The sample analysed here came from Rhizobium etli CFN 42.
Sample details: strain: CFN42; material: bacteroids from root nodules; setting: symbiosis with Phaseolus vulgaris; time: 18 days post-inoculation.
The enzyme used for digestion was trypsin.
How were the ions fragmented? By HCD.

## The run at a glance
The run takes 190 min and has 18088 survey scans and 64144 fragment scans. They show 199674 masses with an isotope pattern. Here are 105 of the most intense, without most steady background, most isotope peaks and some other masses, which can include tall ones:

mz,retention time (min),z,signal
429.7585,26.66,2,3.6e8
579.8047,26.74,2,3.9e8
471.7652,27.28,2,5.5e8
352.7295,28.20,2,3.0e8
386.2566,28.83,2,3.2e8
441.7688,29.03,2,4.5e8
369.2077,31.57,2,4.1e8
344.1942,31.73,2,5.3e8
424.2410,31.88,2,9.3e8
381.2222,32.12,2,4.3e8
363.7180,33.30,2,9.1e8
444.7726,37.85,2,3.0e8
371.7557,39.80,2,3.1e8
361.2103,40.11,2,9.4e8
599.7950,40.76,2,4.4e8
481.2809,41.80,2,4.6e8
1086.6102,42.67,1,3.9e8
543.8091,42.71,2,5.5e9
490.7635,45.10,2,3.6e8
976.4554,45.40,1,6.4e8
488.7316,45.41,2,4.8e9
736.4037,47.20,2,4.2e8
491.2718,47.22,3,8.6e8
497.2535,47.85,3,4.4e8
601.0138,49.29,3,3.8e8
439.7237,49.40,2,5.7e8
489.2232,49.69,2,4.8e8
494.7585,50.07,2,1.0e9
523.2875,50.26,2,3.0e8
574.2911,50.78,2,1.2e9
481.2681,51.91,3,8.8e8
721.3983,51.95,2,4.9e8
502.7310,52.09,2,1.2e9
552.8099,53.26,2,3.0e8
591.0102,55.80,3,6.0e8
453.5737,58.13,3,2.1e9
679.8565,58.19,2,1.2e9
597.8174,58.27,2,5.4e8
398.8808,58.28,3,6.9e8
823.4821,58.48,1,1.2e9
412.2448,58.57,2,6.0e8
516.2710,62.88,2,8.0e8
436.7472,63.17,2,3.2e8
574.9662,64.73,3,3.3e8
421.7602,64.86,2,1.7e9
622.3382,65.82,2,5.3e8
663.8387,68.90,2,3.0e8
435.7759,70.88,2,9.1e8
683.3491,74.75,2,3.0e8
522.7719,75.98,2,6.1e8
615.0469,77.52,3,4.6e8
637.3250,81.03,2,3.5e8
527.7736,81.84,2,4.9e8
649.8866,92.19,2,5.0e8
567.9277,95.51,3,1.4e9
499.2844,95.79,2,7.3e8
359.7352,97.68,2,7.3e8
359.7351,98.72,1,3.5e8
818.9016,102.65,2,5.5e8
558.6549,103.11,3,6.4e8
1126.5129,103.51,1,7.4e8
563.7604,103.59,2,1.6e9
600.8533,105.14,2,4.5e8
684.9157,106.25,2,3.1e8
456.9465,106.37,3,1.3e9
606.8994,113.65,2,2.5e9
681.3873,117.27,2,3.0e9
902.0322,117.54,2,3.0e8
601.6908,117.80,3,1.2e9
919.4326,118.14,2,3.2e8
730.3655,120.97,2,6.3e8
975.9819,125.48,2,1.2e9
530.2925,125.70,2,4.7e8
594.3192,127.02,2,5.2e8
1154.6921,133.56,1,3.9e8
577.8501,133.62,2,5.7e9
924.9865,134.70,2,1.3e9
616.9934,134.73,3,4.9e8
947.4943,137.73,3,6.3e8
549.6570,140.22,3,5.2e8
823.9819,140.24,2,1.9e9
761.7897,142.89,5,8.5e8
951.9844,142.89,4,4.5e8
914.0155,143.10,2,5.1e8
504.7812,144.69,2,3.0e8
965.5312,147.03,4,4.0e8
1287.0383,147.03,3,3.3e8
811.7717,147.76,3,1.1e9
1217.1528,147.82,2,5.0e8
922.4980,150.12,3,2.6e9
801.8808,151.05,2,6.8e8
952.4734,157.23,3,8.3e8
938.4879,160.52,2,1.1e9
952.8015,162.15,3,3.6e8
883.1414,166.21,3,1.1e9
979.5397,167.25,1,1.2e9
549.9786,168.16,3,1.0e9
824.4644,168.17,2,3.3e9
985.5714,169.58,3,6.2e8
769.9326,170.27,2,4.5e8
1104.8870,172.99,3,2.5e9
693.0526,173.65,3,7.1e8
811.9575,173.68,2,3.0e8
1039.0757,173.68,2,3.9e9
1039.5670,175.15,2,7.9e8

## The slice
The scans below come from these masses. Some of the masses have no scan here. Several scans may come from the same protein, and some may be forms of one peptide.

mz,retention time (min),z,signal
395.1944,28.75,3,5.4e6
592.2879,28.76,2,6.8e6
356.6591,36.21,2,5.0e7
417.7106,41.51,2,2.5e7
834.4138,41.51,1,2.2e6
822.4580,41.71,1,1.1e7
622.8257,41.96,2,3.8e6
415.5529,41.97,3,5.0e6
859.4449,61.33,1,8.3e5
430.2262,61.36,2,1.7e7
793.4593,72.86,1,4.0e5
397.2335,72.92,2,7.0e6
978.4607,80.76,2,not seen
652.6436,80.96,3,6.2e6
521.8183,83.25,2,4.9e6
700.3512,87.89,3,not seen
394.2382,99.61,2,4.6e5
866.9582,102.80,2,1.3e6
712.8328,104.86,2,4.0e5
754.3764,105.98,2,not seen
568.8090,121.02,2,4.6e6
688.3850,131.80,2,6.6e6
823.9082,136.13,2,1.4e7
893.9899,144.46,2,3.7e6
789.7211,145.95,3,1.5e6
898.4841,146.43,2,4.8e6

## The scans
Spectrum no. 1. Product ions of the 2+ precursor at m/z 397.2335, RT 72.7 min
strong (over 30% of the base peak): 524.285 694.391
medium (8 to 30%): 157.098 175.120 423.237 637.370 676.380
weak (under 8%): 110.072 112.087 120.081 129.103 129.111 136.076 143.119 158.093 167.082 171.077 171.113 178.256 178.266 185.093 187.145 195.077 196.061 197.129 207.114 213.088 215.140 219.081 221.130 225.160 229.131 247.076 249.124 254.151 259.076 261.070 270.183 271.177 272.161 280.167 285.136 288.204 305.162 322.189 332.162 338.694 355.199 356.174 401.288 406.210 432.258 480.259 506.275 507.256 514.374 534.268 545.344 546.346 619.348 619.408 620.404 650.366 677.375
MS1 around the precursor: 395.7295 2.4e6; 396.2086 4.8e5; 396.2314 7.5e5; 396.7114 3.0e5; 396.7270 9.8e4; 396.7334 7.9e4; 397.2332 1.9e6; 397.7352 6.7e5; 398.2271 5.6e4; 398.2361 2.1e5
Candidate: VGLTTFR, probability 0.99
Source protein: Sarcosine oxidase alpha subunit protein (soxAch, Q2K480)
Annotated peaks: imm. R-17 112.087, imm. F 120.081, a2 129.103, int(GL-28) 143.119, b2 157.098, y1-17 158.093, int(GL) 171.113, y1 175.120, int(LT-28) 187.145, int(LT-18) 197.129, int(LT) 215.140, int(TF-28) 221.130, int(TF) 249.124, int(GLT-18) 254.151, b3 270.183, int(GLT) 272.161, y2-17 305.162, y2 322.189, y6-18(2+) 338.694, y3-17 406.210, y3 423.237, y4-18 506.275, y4-17 507.256, y4 524.285, b6 619.348, y5 637.370, y6-18 676.380, y6 694.391

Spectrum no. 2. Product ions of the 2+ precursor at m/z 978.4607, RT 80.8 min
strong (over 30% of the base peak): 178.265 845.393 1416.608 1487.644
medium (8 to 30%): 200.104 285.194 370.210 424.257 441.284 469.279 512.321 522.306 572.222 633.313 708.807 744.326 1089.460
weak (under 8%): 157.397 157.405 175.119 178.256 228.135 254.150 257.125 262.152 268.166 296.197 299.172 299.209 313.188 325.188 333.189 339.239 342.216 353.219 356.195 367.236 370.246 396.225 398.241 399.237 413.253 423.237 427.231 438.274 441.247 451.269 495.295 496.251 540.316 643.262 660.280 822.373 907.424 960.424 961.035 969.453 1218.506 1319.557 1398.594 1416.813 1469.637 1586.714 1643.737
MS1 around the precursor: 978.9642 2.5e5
Candidate: AAGLGVAPTEEDPDHYASR, probability 0.99
Source protein: Sarcosine oxidase alpha subunit protein (soxAch, Q2K480)
Annotated peaks: y1 175.119, b3 200.104, int(GLG) 228.135, y2 262.152, int(VAP) 268.166, a4 285.194, int(AGLG) 299.172, b4 313.188, int(GVAP) 325.188, y3 333.189, a5 342.216, b5 370.210, a6 441.284, b6-18 451.269, b6 469.279, y4 496.251, a7 512.321, b7-18 522.306, b7 540.316, int(PTEED) 572.222, y5 633.313, y11(2+) 660.280, y12(2+) 708.807, y13(2+) 744.326, y15(2+) 822.373, y7 845.393, y17(2+) 907.424, y8 960.424, p-18(2+) 969.453, y9 1089.460, y10 1218.506, y11 1319.557, y12-18 1398.594, y12 1416.608, y13-18 1469.637, y13 1487.644, y14 1586.714, y15 1643.737

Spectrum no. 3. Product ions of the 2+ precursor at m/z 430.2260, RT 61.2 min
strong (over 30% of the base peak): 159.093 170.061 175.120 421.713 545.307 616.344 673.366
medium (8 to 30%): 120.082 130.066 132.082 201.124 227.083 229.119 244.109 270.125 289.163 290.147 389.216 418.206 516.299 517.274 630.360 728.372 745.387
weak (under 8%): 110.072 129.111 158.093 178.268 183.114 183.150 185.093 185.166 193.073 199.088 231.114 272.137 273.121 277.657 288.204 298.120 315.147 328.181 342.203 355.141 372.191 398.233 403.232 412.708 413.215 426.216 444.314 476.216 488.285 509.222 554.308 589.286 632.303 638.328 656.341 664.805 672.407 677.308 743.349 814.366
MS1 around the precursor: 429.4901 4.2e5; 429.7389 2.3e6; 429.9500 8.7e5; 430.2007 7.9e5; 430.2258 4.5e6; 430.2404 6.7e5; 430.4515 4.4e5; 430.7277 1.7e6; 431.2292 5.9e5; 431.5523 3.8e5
Candidate: WGAGVVDR, probability 0.99
Source protein: Probable gluconolactonase protein (Calcium-binding regucalcin-like) (RHE_CH00852, Q2KBX3)
Annotated peaks: y1-17 158.093, imm. W 159.093, y1 175.120, b2 244.109, y2-18 272.137, y2-17 273.121, y2 290.147, b3 315.147, y7-18(2+) 328.181, y3-17 372.191, y3 389.216, p-17(2+) 421.713, y4 488.285, y5 545.307, y6 616.344, y7-17 656.341, y7 673.366
Further peaks fit a co-eluting peptide: LDLVENR, charge 2, m/z 429.74; its peaks: b2 229.119, y2 289.163, b3 342.203, y3 418.206, y4 517.274, y5 630.360, y6 745.387

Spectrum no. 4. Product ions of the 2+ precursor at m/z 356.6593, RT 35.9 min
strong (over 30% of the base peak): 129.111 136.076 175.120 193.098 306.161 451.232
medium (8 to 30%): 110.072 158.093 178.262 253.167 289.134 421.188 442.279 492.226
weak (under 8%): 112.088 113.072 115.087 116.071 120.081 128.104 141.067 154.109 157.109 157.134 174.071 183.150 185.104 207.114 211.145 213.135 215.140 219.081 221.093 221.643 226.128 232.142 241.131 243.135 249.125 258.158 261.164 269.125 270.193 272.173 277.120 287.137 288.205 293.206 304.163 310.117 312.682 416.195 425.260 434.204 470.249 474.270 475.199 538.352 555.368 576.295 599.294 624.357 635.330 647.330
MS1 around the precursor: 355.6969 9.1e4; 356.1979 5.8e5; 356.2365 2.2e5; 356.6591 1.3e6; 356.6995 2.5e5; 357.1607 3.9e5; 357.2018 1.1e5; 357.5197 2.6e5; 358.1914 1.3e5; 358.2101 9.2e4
Candidate: unassigned

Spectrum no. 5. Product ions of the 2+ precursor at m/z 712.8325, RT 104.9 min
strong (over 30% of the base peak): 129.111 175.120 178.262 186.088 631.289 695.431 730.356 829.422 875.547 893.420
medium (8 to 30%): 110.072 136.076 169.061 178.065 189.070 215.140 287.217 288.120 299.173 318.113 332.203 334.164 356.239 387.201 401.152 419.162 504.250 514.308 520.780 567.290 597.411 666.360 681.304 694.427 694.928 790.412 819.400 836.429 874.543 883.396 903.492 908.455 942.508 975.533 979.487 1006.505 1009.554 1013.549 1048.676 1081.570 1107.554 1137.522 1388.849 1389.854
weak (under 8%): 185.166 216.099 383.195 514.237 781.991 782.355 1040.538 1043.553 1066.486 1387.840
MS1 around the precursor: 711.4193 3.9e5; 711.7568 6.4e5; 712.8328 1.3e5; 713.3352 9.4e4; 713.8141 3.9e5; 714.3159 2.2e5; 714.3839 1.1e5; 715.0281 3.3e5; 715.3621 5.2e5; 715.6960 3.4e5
Candidate: MGETLYVPM(ox)PDR, probability 0.99
Source protein: Sarcosine oxidase alpha subunit protein (soxAch, Q2K480)
Annotated peaks: imm. Y 136.076, y1 175.120, b2 189.070, int(GET) 288.120, b3 318.113, y3 387.201, b4-18 401.152, b4 419.162, b5-18 514.237, y5-64 567.290, y5 631.289, y6-64 666.360, y6 730.356, y7-64 829.422, y7 893.420, y8-64 942.508, y8 1006.505, y9-64 1043.553, y9 1107.554

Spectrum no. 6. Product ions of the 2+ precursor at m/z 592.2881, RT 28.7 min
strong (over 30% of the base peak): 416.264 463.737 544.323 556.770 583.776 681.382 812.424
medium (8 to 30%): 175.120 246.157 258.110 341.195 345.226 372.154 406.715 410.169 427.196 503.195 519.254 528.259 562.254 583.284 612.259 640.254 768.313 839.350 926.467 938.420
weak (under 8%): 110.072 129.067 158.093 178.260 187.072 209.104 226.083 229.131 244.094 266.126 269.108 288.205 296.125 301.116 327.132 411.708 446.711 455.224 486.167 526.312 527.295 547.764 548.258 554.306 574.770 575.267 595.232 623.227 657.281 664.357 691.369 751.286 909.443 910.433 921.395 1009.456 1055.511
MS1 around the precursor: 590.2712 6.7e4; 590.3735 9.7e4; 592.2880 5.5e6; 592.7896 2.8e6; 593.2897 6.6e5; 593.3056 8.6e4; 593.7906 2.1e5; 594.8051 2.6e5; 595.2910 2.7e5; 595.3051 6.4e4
Candidate: AGENMHQAVAR, probability 0.99
Source protein: Sarcosine oxidase alpha subunit protein (soxAch, Q2K480)
Annotated peaks: imm. H 110.072, b2 129.067, y1-17 158.093, y1 175.120, int(GE) 187.072, int(EN-18) 226.083, y2-17 229.131, int(EN) 244.094, y2 246.157, b3 258.110, int(HQ) 266.126, int(MH) 269.108, int(GEN) 301.116, y6(2+) 341.195, y3 345.226, b4 372.154, y7(2+) 406.715, y4 416.264, y8-17(2+) 455.224, y8(2+) 463.737, b5-17 486.167, b5 503.195, y9-18(2+) 519.254, y5-17 527.295, y9(2+) 528.259, y5 544.323, y10-18(2+) 547.764, y10-17(2+) 548.258, y10(2+) 556.770, p-18(2+) 583.284, p-17(2+) 583.776, a6 612.259, b6-17 623.227, b6 640.254, y6-17 664.357, y6 681.382, b7-17 751.286, b7 768.313, y7 812.424, b8 839.350, y8-17 909.443, b9-17 921.395, y8 926.467, b9 938.420, b10 1009.456, y9 1055.511

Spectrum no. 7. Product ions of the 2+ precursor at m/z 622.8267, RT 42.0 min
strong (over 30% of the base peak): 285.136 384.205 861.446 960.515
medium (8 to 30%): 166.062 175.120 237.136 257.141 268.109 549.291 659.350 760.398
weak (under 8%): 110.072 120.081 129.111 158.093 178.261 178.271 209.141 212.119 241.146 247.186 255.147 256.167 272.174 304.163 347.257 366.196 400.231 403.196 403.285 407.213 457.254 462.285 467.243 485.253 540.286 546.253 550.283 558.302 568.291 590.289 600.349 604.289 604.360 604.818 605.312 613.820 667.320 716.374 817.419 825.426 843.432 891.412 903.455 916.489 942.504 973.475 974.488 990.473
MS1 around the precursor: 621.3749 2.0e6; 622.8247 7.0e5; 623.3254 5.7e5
Candidate: FHVTTTTGGAPR, probability 0.99
Source protein: Sarcosine oxidase alpha subunit protein (soxAch, Q2K480)
Annotated peaks: imm. H 110.072, imm. F 120.081, y1-17 158.093, y1 175.120, int(HV-28) 209.141, int(HV) 237.136, y2-17 255.147, a2 257.141, y2 272.174, b2 285.136, b3-18 366.196, b3 384.205, y4 400.231, y5 457.254, b4-18 467.243, b4 485.253, y6-18 540.286, y11(2+) 549.291, y6 558.302, b5-18 568.291, p-18(2+) 613.820, y7 659.350, y8 760.398, y9-18 843.432, y9 861.446, y10-18 942.504, y10 960.515, b10 973.475
Further peaks fit a co-eluting peptide: AALVSHSNFGSR, charge 2, m/z 623.32; its peaks: b3 256.167, y6 667.320, y8 891.412, y9 990.473

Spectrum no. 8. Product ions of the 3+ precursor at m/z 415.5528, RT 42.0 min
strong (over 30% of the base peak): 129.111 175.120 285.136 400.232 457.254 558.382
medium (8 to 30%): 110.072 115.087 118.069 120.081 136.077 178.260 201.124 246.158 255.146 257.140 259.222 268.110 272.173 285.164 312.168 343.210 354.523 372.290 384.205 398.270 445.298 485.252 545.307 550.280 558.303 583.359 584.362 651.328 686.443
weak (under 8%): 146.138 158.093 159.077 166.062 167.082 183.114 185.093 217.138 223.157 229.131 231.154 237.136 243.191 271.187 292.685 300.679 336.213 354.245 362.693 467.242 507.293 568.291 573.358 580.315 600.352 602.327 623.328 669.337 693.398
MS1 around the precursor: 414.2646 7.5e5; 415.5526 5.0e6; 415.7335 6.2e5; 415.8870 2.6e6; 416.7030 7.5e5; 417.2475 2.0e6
Same neutral mass as scan 7, in a different charge state and at about the same time. Recurring here: that scan's b2, b3, b4, y1, y2, y4, y5 and y6.
Candidate: FHVTTTTGGAPR, probability 0.99
Source protein: Sarcosine oxidase alpha subunit protein (soxAch, Q2K480)
Annotated peaks: imm. H 110.072, imm. F 120.081, y1-17 158.093, int(TG) 159.077, y1 175.120, int(VT-18) 183.114, int(VT) 201.124, y5(2+) 229.131, int(HV) 237.136, y2-17 255.146, a2 257.140, y2 272.173, b2 285.136, y3 343.210, b3 384.205, y4 400.232, y5 457.254, b4-18 467.242, b4 485.252, y6 558.303, b5-18 568.291, b6-18 669.337

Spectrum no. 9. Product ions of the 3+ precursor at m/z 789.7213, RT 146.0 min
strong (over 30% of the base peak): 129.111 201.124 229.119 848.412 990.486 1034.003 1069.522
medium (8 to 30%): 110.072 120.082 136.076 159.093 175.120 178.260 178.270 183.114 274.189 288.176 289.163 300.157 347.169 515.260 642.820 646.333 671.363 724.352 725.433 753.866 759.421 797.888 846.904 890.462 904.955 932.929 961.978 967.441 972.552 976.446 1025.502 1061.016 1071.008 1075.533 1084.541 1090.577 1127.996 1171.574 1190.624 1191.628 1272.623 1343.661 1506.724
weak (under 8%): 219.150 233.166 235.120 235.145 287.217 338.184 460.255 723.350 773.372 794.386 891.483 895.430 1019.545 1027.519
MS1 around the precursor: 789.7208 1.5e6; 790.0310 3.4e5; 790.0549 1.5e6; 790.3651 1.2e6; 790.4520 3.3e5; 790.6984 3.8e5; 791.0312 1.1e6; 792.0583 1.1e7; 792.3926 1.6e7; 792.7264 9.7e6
Candidate: DLASGNLTFYAALENDRPENR as its M+1 isotope, probability 0.99
Source protein: Probable gluconolactonase protein (Calcium-binding regucalcin-like) (RHE_CH00852, Q2KBX3)
Annotated peaks: imm. F 120.082, imm. Y 136.076, y1 175.120, a2 201.124, b2 229.119, y2 289.163, b3 300.157, y4 515.260, y11(2+) 642.820, y5 671.363, y12(2+) 724.352, y13(2+) 797.888, y14(2+) 848.412, y15(2+) 904.955, y16(2+) 961.978, y17(2+) 990.486, y18(2+) 1034.003, y19-17(2+) 1061.016, y19(2+) 1069.522

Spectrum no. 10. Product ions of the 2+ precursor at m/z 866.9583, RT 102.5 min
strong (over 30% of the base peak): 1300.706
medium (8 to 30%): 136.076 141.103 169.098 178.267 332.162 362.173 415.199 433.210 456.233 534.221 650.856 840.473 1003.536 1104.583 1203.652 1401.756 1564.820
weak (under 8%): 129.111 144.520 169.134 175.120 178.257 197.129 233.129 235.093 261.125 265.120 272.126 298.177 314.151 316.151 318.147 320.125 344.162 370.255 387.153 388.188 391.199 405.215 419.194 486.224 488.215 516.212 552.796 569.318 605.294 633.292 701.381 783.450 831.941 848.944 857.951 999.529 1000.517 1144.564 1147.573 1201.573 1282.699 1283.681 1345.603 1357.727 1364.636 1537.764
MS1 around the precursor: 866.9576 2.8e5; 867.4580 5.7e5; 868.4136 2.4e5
Candidate: APYTPVTYGTLIGHSR, probability 0.99
Source protein: Sarcosine oxidase alpha subunit protein (soxAch, Q2K480)
Annotated peaks: imm. Y 136.076, a2 141.103, b2 169.098, int(PV-28) 169.134, y1 175.120, int(PV) 197.129, int(PY-28) 233.129, int(PY) 261.125, int(YT) 265.120, int(TPV) 298.177, b3-18 314.151, b3 332.162, int(PYT-18) 344.162, int(PYT) 362.173, a4 405.215, b4-18 415.199, b4 433.210, y4 456.233, y10(2+) 552.796, y5 569.318, y12(2+) 650.856, y13(2+) 701.381, y7 783.450, y8 840.473, p-18(2+) 857.951, y9 1003.536, y10 1104.583, y11 1203.652, y12-18 1282.699, y12-17 1283.681, y12 1300.706, y13 1401.756, y14 1564.820

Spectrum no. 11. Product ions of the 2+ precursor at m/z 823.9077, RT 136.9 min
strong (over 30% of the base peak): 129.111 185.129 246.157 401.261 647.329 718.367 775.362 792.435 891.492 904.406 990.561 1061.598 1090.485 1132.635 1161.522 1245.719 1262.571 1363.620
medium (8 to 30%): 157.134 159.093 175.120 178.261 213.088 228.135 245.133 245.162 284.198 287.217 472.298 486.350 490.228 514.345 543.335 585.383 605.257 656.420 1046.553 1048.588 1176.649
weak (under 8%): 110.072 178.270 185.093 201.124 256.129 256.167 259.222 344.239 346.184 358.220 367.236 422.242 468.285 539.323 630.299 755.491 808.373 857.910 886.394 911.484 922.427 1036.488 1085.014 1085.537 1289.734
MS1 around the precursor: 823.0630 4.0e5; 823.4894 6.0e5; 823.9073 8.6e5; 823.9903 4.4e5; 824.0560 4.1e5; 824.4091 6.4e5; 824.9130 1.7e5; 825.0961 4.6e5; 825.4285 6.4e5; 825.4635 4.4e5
Candidate: LAVTTAWEGLDEDAR, probability 0.99
Source protein: Probable gluconolactonase protein (Calcium-binding regucalcin-like) (RHE_CH00852, Q2KBX3)
Annotated peaks: a2 157.134, imm. W 159.093, y1 175.120, b2 185.129, y2 246.157, b3 284.198, b4-18 367.236, b5-18 468.285, y4 490.228, b6-18 539.323, y5 605.257, y7 775.362, y8-18 886.394, y8 904.406, y9 1090.485, y10 1161.522, y11 1262.571, y12 1363.620

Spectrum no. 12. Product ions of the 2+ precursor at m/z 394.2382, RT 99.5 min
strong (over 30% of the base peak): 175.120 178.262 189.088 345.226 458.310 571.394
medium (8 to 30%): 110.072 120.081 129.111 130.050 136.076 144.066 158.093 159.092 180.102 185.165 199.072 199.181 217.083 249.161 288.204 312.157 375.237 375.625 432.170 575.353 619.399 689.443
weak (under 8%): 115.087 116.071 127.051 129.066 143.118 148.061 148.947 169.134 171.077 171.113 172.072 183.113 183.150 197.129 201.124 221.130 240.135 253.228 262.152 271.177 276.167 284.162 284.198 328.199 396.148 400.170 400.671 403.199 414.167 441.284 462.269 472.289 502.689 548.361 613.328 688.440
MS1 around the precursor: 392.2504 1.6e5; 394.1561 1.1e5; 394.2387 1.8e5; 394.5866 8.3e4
Candidate: DTLLGLR, probability 0.90
Source protein: N-acetylglucosaminyltransferase protein (RHE_PD00281, Q8KLG3)
Annotated peaks: int(LG-28) 143.118, y1-17 158.093, int(LG) 171.113, y1 175.120, a2 189.088, b2-18 199.072, b2 217.083, y2-17 271.177, int(LLG) 284.198, y2 288.204, b3-18 312.157, y3-17 328.199, y3 345.226, y4-17 441.284, y4 458.310, y5 571.394

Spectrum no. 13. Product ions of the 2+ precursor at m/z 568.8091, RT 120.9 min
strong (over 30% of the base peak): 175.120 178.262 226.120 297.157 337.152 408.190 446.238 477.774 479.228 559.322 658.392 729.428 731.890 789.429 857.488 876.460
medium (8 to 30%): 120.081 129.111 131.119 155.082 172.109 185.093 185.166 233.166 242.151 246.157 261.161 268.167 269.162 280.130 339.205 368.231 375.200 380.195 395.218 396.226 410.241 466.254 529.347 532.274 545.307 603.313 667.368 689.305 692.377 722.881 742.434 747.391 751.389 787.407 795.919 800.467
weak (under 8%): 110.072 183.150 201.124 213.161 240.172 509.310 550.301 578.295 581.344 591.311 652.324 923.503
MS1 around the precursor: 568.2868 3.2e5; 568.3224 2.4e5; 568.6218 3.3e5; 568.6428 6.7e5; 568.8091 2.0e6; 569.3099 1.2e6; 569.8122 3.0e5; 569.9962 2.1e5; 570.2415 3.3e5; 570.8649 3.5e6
Candidate: (pyro)-QAPGAAVLAEAR, probability 0.99
Source protein: Sarcosine oxidase alpha subunit protein (soxAch, Q2K480)
Annotated peaks: a2 155.082, y1 175.120, int(VL-28) 185.166, int(VL) 213.161, int(APG) 226.120, int(AAV) 242.151, y2 246.157, b3 280.130, int(APGA) 297.157, b4 337.152, y3 375.200, a5 380.195, int(PGAAV) 396.226, b5 408.190, y4 446.238, y10(2+) 477.774, b6 479.228, int(PGAAVL) 509.310, a7 550.301, y5 559.322, b7 578.295, y6 658.392, y7 729.428, y8 800.467, y9 857.488

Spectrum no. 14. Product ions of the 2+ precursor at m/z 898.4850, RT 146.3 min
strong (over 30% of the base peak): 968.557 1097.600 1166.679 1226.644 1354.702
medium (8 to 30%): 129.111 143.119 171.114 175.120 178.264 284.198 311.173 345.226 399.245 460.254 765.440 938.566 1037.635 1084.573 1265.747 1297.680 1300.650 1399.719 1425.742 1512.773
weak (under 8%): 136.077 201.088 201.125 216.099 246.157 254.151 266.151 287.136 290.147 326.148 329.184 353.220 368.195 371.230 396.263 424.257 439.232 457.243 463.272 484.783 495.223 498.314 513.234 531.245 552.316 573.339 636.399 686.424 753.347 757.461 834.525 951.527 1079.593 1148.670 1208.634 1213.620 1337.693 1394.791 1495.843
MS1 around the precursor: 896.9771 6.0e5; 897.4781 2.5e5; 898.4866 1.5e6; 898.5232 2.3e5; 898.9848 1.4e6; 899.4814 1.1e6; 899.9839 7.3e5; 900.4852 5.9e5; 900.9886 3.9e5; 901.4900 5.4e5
Candidate: GILSAGAEEPNALIDVAR, probability 0.99
Source protein: Sarcosine oxidase alpha subunit protein (soxAch, Q2K480)
Annotated peaks: a2 143.119, b2 171.114, y1 175.120, int(AE) 201.088, int(LS) 201.125, int(SAG) 216.099, y2 246.157, b3 284.198, int(SAGA) 287.136, int(LSAG) 329.184, y3 345.226, b4-18 353.220, b4 371.230, b5-18 424.257, y4 460.254, y9(2+) 484.783, b7-18 552.316, y5 573.339, y6 686.424, y7 757.461, y9-17 951.527, y9 968.557, y10-18 1079.593, y10 1097.600, y11-18 1208.634, y11 1226.644, y12 1297.680, y13 1354.702, y14 1425.742, y15 1512.773

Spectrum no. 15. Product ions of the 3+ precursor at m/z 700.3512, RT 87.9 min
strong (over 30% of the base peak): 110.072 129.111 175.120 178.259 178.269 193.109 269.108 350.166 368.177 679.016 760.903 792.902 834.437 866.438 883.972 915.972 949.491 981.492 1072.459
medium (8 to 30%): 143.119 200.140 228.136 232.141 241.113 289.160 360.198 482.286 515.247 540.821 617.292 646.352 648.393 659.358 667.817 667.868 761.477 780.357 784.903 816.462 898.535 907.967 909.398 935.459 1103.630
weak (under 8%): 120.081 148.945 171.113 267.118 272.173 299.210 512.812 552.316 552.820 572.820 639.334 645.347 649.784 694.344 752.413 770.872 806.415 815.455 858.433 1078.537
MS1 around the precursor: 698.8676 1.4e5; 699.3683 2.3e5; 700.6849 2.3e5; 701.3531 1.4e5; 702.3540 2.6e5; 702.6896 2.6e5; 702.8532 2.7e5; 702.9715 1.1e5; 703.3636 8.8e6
Candidate: HMVFPNNDRPGIM(ox)LASAGR, probability 0.90
Source protein: Sarcosine oxidase alpha subunit protein (soxAch, Q2K480)
Annotated peaks: imm. H 110.072, imm. F 120.081, int(GI-28) 143.119, int(GI) 171.113, y1 175.120, y2 232.141, a2 241.113, b2 269.108, b3-18 350.166, b3 368.177, b4 515.247, y11-64(2+) 540.821, y11(2+) 572.820, p-64(3+) 679.016, p-18(3+) 694.344, y15-64(2+) 760.903, y15(2+) 792.902, y16-64(2+) 834.437, y16(2+) 866.438, y17-64(2+) 883.972, y17(2+) 915.972, y18-64(2+) 949.491, y18(2+) 981.492

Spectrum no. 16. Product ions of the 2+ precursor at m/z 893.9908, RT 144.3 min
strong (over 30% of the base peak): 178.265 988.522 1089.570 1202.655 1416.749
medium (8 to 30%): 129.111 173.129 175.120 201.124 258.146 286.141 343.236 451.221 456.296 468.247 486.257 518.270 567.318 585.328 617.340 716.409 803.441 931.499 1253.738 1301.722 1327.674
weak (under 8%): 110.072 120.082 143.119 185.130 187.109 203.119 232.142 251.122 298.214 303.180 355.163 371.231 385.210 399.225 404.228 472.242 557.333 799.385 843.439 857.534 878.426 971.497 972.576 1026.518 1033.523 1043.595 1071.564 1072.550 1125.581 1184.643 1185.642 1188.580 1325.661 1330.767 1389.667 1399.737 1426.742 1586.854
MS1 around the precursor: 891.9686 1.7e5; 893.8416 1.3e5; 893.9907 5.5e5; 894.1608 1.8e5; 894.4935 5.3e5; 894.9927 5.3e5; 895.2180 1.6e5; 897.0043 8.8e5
Candidate: SLGIDVLTGQSVVNTAGR, probability 0.99
Source protein: Sarcosine oxidase alpha subunit protein (soxAch, Q2K480)
Annotated peaks: a2 173.129, y1 175.120, int(SV) 187.109, b2 201.124, y2 232.142, b3 258.146, int(GID) 286.141, y3 303.180, a4 343.236, b4 371.231, int(GIDV) 385.210, int(LGID) 399.225, y4 404.228, b5-18 468.247, b5 486.257, y5 518.270, a6 557.333, b6-18 567.318, b6 585.328, y6 617.340, y7 716.409, y8 803.441, y9 931.499, y10-17 971.497, y10 988.522, b11 1071.564, y11-17 1072.550, y11 1089.570, y12-18 1184.643, y12-18+i 1185.642, y12 1202.655, y13 1301.722, y14 1416.749, y16 1586.854

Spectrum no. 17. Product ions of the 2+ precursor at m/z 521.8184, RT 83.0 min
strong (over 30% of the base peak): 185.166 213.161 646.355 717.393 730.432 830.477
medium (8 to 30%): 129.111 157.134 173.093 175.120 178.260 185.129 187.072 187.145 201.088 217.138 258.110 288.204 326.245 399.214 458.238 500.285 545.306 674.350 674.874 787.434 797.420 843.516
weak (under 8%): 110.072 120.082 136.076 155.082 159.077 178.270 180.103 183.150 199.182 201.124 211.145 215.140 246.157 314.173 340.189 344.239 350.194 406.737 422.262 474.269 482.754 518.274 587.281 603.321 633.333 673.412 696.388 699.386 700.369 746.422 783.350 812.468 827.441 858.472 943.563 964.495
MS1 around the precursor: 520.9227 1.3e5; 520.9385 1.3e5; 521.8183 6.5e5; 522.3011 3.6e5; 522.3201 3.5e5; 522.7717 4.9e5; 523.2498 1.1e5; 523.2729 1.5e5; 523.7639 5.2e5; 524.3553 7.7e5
Candidate: VILATGAIER, probability 0.95
Source protein: Sarcosine oxidase alpha subunit protein (soxAch, Q2K480)
Annotated peaks: int(AT-18) 155.082, int(LA-28) 157.134, int(TG) 159.077, int(AT) 173.093, y1 175.120, int(LA) 185.129, a2 185.166, b2 213.161, int(AIE) 314.173, b3 326.245, y7-18(2+) 350.194, y8-18(2+) 406.737, y5 545.306, y6 646.355, y7-18 699.386, y7-17 700.369, y7 717.393, y8-18 812.468, y8 830.477, y9 943.563

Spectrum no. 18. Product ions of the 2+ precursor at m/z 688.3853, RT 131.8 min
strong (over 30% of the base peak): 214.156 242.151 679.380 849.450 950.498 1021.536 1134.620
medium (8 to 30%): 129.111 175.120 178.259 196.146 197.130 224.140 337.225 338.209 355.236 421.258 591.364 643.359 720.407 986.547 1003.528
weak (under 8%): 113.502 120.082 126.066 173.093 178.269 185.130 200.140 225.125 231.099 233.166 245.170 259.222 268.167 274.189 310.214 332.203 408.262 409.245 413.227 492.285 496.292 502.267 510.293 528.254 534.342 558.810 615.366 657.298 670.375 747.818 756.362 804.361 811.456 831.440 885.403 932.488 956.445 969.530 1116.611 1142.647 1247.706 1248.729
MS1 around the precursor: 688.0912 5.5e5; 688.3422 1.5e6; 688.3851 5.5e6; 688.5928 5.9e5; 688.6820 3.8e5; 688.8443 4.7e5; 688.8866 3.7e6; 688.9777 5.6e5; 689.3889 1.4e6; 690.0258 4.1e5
Candidate: QLIATEEGLFVR, probability 0.99
Source protein: Probable gluconolactonase protein (Calcium-binding regucalcin-like) (RHE_CH00852, Q2KBX3)
Annotated peaks: imm. F 120.082, int(AT) 173.093, y1 175.120, int(IA) 185.130, a2 214.156, b2-18 224.140, b2-17 225.125, int(TE) 231.099, b2 242.151, y2 274.189, b3-18 337.225, b3-17 338.209, b3 355.236, b4-18 408.262, b4-17 409.245, y3 421.258, y9-18(2+) 502.267, b5-17 510.293, y4 534.342, y10-18(2+) 558.810, y5 591.364, p-18(2+) 679.380, y6 720.407, y7-18 831.440, y7 849.450, y8-18 932.488, y8 950.498, y9-18 1003.528, y9 1021.536, y10-18 1116.611, y10 1134.620, y11 1247.706

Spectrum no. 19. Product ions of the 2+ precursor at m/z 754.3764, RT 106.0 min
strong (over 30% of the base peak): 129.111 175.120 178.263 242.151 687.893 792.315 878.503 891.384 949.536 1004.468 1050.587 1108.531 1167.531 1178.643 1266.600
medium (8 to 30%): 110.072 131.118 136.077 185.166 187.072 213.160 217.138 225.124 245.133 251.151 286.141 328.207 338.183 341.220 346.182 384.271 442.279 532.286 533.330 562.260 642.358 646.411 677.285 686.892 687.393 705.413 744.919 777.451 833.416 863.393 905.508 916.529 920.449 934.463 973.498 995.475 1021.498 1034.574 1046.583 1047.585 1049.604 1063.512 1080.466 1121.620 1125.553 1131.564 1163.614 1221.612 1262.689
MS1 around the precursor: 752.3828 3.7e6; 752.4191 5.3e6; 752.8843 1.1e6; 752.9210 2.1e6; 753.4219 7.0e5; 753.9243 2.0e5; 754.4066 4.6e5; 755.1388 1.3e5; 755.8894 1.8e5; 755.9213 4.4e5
Candidate: LQVYLVDDGSENR, probability 0.99
Source protein: N-acetylglucosaminyltransferase protein (RHE_PD00281, Q8KLG3)
Annotated peaks: imm. Y 136.077, y1 175.120, b2-17 225.124, b2 242.151, b3 341.220, y5 562.260, y6 677.285, y7 792.315, y8 891.384, y9 1004.468, y10 1167.531, y11 1266.600

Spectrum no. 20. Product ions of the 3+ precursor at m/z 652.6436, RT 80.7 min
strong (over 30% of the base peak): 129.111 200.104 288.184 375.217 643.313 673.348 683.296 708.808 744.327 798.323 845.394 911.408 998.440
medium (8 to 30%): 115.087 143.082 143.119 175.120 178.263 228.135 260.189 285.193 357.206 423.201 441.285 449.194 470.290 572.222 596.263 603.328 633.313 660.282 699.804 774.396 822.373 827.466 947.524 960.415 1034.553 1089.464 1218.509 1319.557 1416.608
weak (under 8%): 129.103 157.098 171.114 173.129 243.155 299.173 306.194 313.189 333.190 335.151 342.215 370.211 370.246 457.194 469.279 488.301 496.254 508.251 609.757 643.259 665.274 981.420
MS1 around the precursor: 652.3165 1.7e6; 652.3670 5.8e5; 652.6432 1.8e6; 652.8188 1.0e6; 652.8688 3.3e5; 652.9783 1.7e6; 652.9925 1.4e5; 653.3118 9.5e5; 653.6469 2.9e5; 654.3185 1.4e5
The same neutral mass as scan 2, in a different charge state and at about the same time. The peaks in common include that scan's y9, y10, y11, y11(2+), y12, y12(2+), y13(2+) and y15(2+).
Candidate: AAGLGVAPTEEDPDHYASR, probability 0.99
Source protein: Sarcosine oxidase alpha subunit protein (soxAch, Q2K480)
Annotated peaks: a2 115.087, b2 143.082, y1 175.120, b3 200.104, int(GLG) 228.135, a4 285.193, int(AGLG) 299.173, b4 313.189, y3 333.190, a5 342.215, b5 370.211, y7(2+) 423.201, a6 441.285, int(PTEE) 457.194, b6 469.279, y4 496.254, int(PTEED) 572.222, y10(2+) 609.757, y5 633.313, y11(2+) 660.282, y12-18(2+) 699.804, y12(2+) 708.808, y13(2+) 744.327, y15(2+) 822.373, y7 845.394, y8 960.415, y9 1089.464, y10 1218.509, y11 1319.557, y12 1416.608

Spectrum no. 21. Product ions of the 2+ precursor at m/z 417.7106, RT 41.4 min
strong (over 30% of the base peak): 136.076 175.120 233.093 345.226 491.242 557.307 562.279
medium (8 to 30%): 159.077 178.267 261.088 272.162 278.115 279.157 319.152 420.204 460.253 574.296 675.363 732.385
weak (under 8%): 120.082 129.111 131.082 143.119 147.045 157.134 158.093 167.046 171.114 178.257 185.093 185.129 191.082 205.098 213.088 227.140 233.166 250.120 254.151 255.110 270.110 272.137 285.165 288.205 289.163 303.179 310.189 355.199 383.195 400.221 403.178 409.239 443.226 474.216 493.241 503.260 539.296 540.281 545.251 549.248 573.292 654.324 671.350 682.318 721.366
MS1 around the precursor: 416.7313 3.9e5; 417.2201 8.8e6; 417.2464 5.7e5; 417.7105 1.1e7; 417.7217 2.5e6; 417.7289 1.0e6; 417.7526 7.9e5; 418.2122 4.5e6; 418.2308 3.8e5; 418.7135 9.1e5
Candidate: YNPDGLR, probability 0.99
Source protein: Probable gluconolactonase protein (Calcium-binding regucalcin-like) (RHE_CH00852, Q2KBX3)
Annotated peaks: imm. Y 136.076, int(GL-28) 143.119, y1-17 158.093, int(GL) 171.114, y1 175.120, int(PD-28) 185.093, int(PD) 213.088, a2 250.120, b2-17 261.088, int(PDG) 270.110, b2 278.115, y5(2+) 279.157, y2 288.205, y3 345.226, int(PDGL) 383.195, y4-17 443.226, y4 460.253, y5-18 539.296, y5-17 540.281, y5 557.307, y6-17 654.324, y6 671.350
Further peaks fit a co-eluting peptide: TGIAAMNR, charge 2, m/z 417.22; its peaks: b2 159.077, b3 272.162, y2 289.163, y3 420.204, y4 491.242, y5 562.279, y6 675.363, y7 732.385

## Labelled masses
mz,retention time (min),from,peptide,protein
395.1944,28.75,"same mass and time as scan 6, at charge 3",AGENMHQAVAR,soxAch
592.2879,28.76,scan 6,AGENMHQAVAR,soxAch
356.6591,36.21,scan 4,unassigned,-
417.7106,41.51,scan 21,YNPDGLR,Probable gluconolactonase protein (Calcium-binding regucalcin-like) (Q2KBX3)
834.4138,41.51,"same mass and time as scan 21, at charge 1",YNPDGLR,Probable gluconolactonase protein (Calcium-binding regucalcin-like) (Q2KBX3)
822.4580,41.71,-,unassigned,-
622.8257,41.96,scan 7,FHVTTTTGGAPR,soxAch
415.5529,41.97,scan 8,FHVTTTTGGAPR,soxAch
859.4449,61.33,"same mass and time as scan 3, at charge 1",WGAGVVDR,Probable gluconolactonase protein (Calcium-binding regucalcin-like) (Q2KBX3)
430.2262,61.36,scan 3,WGAGVVDR,Probable gluconolactonase protein (Calcium-binding regucalcin-like) (Q2KBX3)
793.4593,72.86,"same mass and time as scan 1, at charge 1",VGLTTFR,soxAch
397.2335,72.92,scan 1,VGLTTFR,soxAch
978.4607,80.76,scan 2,AAGLGVAPTEEDPDHYASR,soxAch
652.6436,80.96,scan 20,AAGLGVAPTEEDPDHYASR,soxAch
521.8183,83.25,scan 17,VILATGAIER,soxAch
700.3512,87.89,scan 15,HMVFPNNDRPGIM(ox)LASAGR,soxAch
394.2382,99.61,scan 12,DTLLGLR,N-acetylglucosaminyltransferase protein (Q8KLG3)
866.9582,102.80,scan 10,APYTPVTYGTLIGHSR,soxAch
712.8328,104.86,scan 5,MGETLYVPM(ox)PDR,soxAch
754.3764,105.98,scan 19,LQVYLVDDGSENR,N-acetylglucosaminyltransferase protein (Q8KLG3)
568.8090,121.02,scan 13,(pyro)-QAPGAAVLAEAR,soxAch
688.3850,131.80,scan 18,QLIATEEGLFVR,Probable gluconolactonase protein (Calcium-binding regucalcin-like) (Q2KBX3)
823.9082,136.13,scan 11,LAVTTAWEGLDEDAR,Probable gluconolactonase protein (Calcium-binding regucalcin-like) (Q2KBX3)
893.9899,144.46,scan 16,SLGIDVLTGQSVVNTAGR,soxAch
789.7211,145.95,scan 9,DLASGNLTFYAALENDRPENR as its M+1 isotope,Probable gluconolactonase protein (Calcium-binding regucalcin-like) (Q2KBX3)
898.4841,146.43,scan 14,GILSAGAEEPNALIDVAR,soxAch

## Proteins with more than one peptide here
- Scans 1, 2, 5, 6, 7, 8, 10, 13, 14, 15, 16, 17 and 20: 11 peptides of Sarcosine oxidase alpha subunit protein (soxAch, Q2K480). These scans cover residues 59-76, 149-167, 286-314, 359-388, 579-601, 639-649, 722-733 and 965-976 of its 997 residues.
- Scans 3, 9, 11, 18 and 21: 5 peptides of Probable gluconolactonase protein (Calcium-binding regucalcin-like) (RHE_CH00852, Q2KBX3). These scans cover residues 72-104, 217-231 and 255-269 of its 295 residues.
- Scans 12 and 19: 2 peptides of N-acetylglucosaminyltransferase protein (RHE_PD00281, Q8KLG3). These scans cover residues 81-93 and 288-294 of its 443 residues.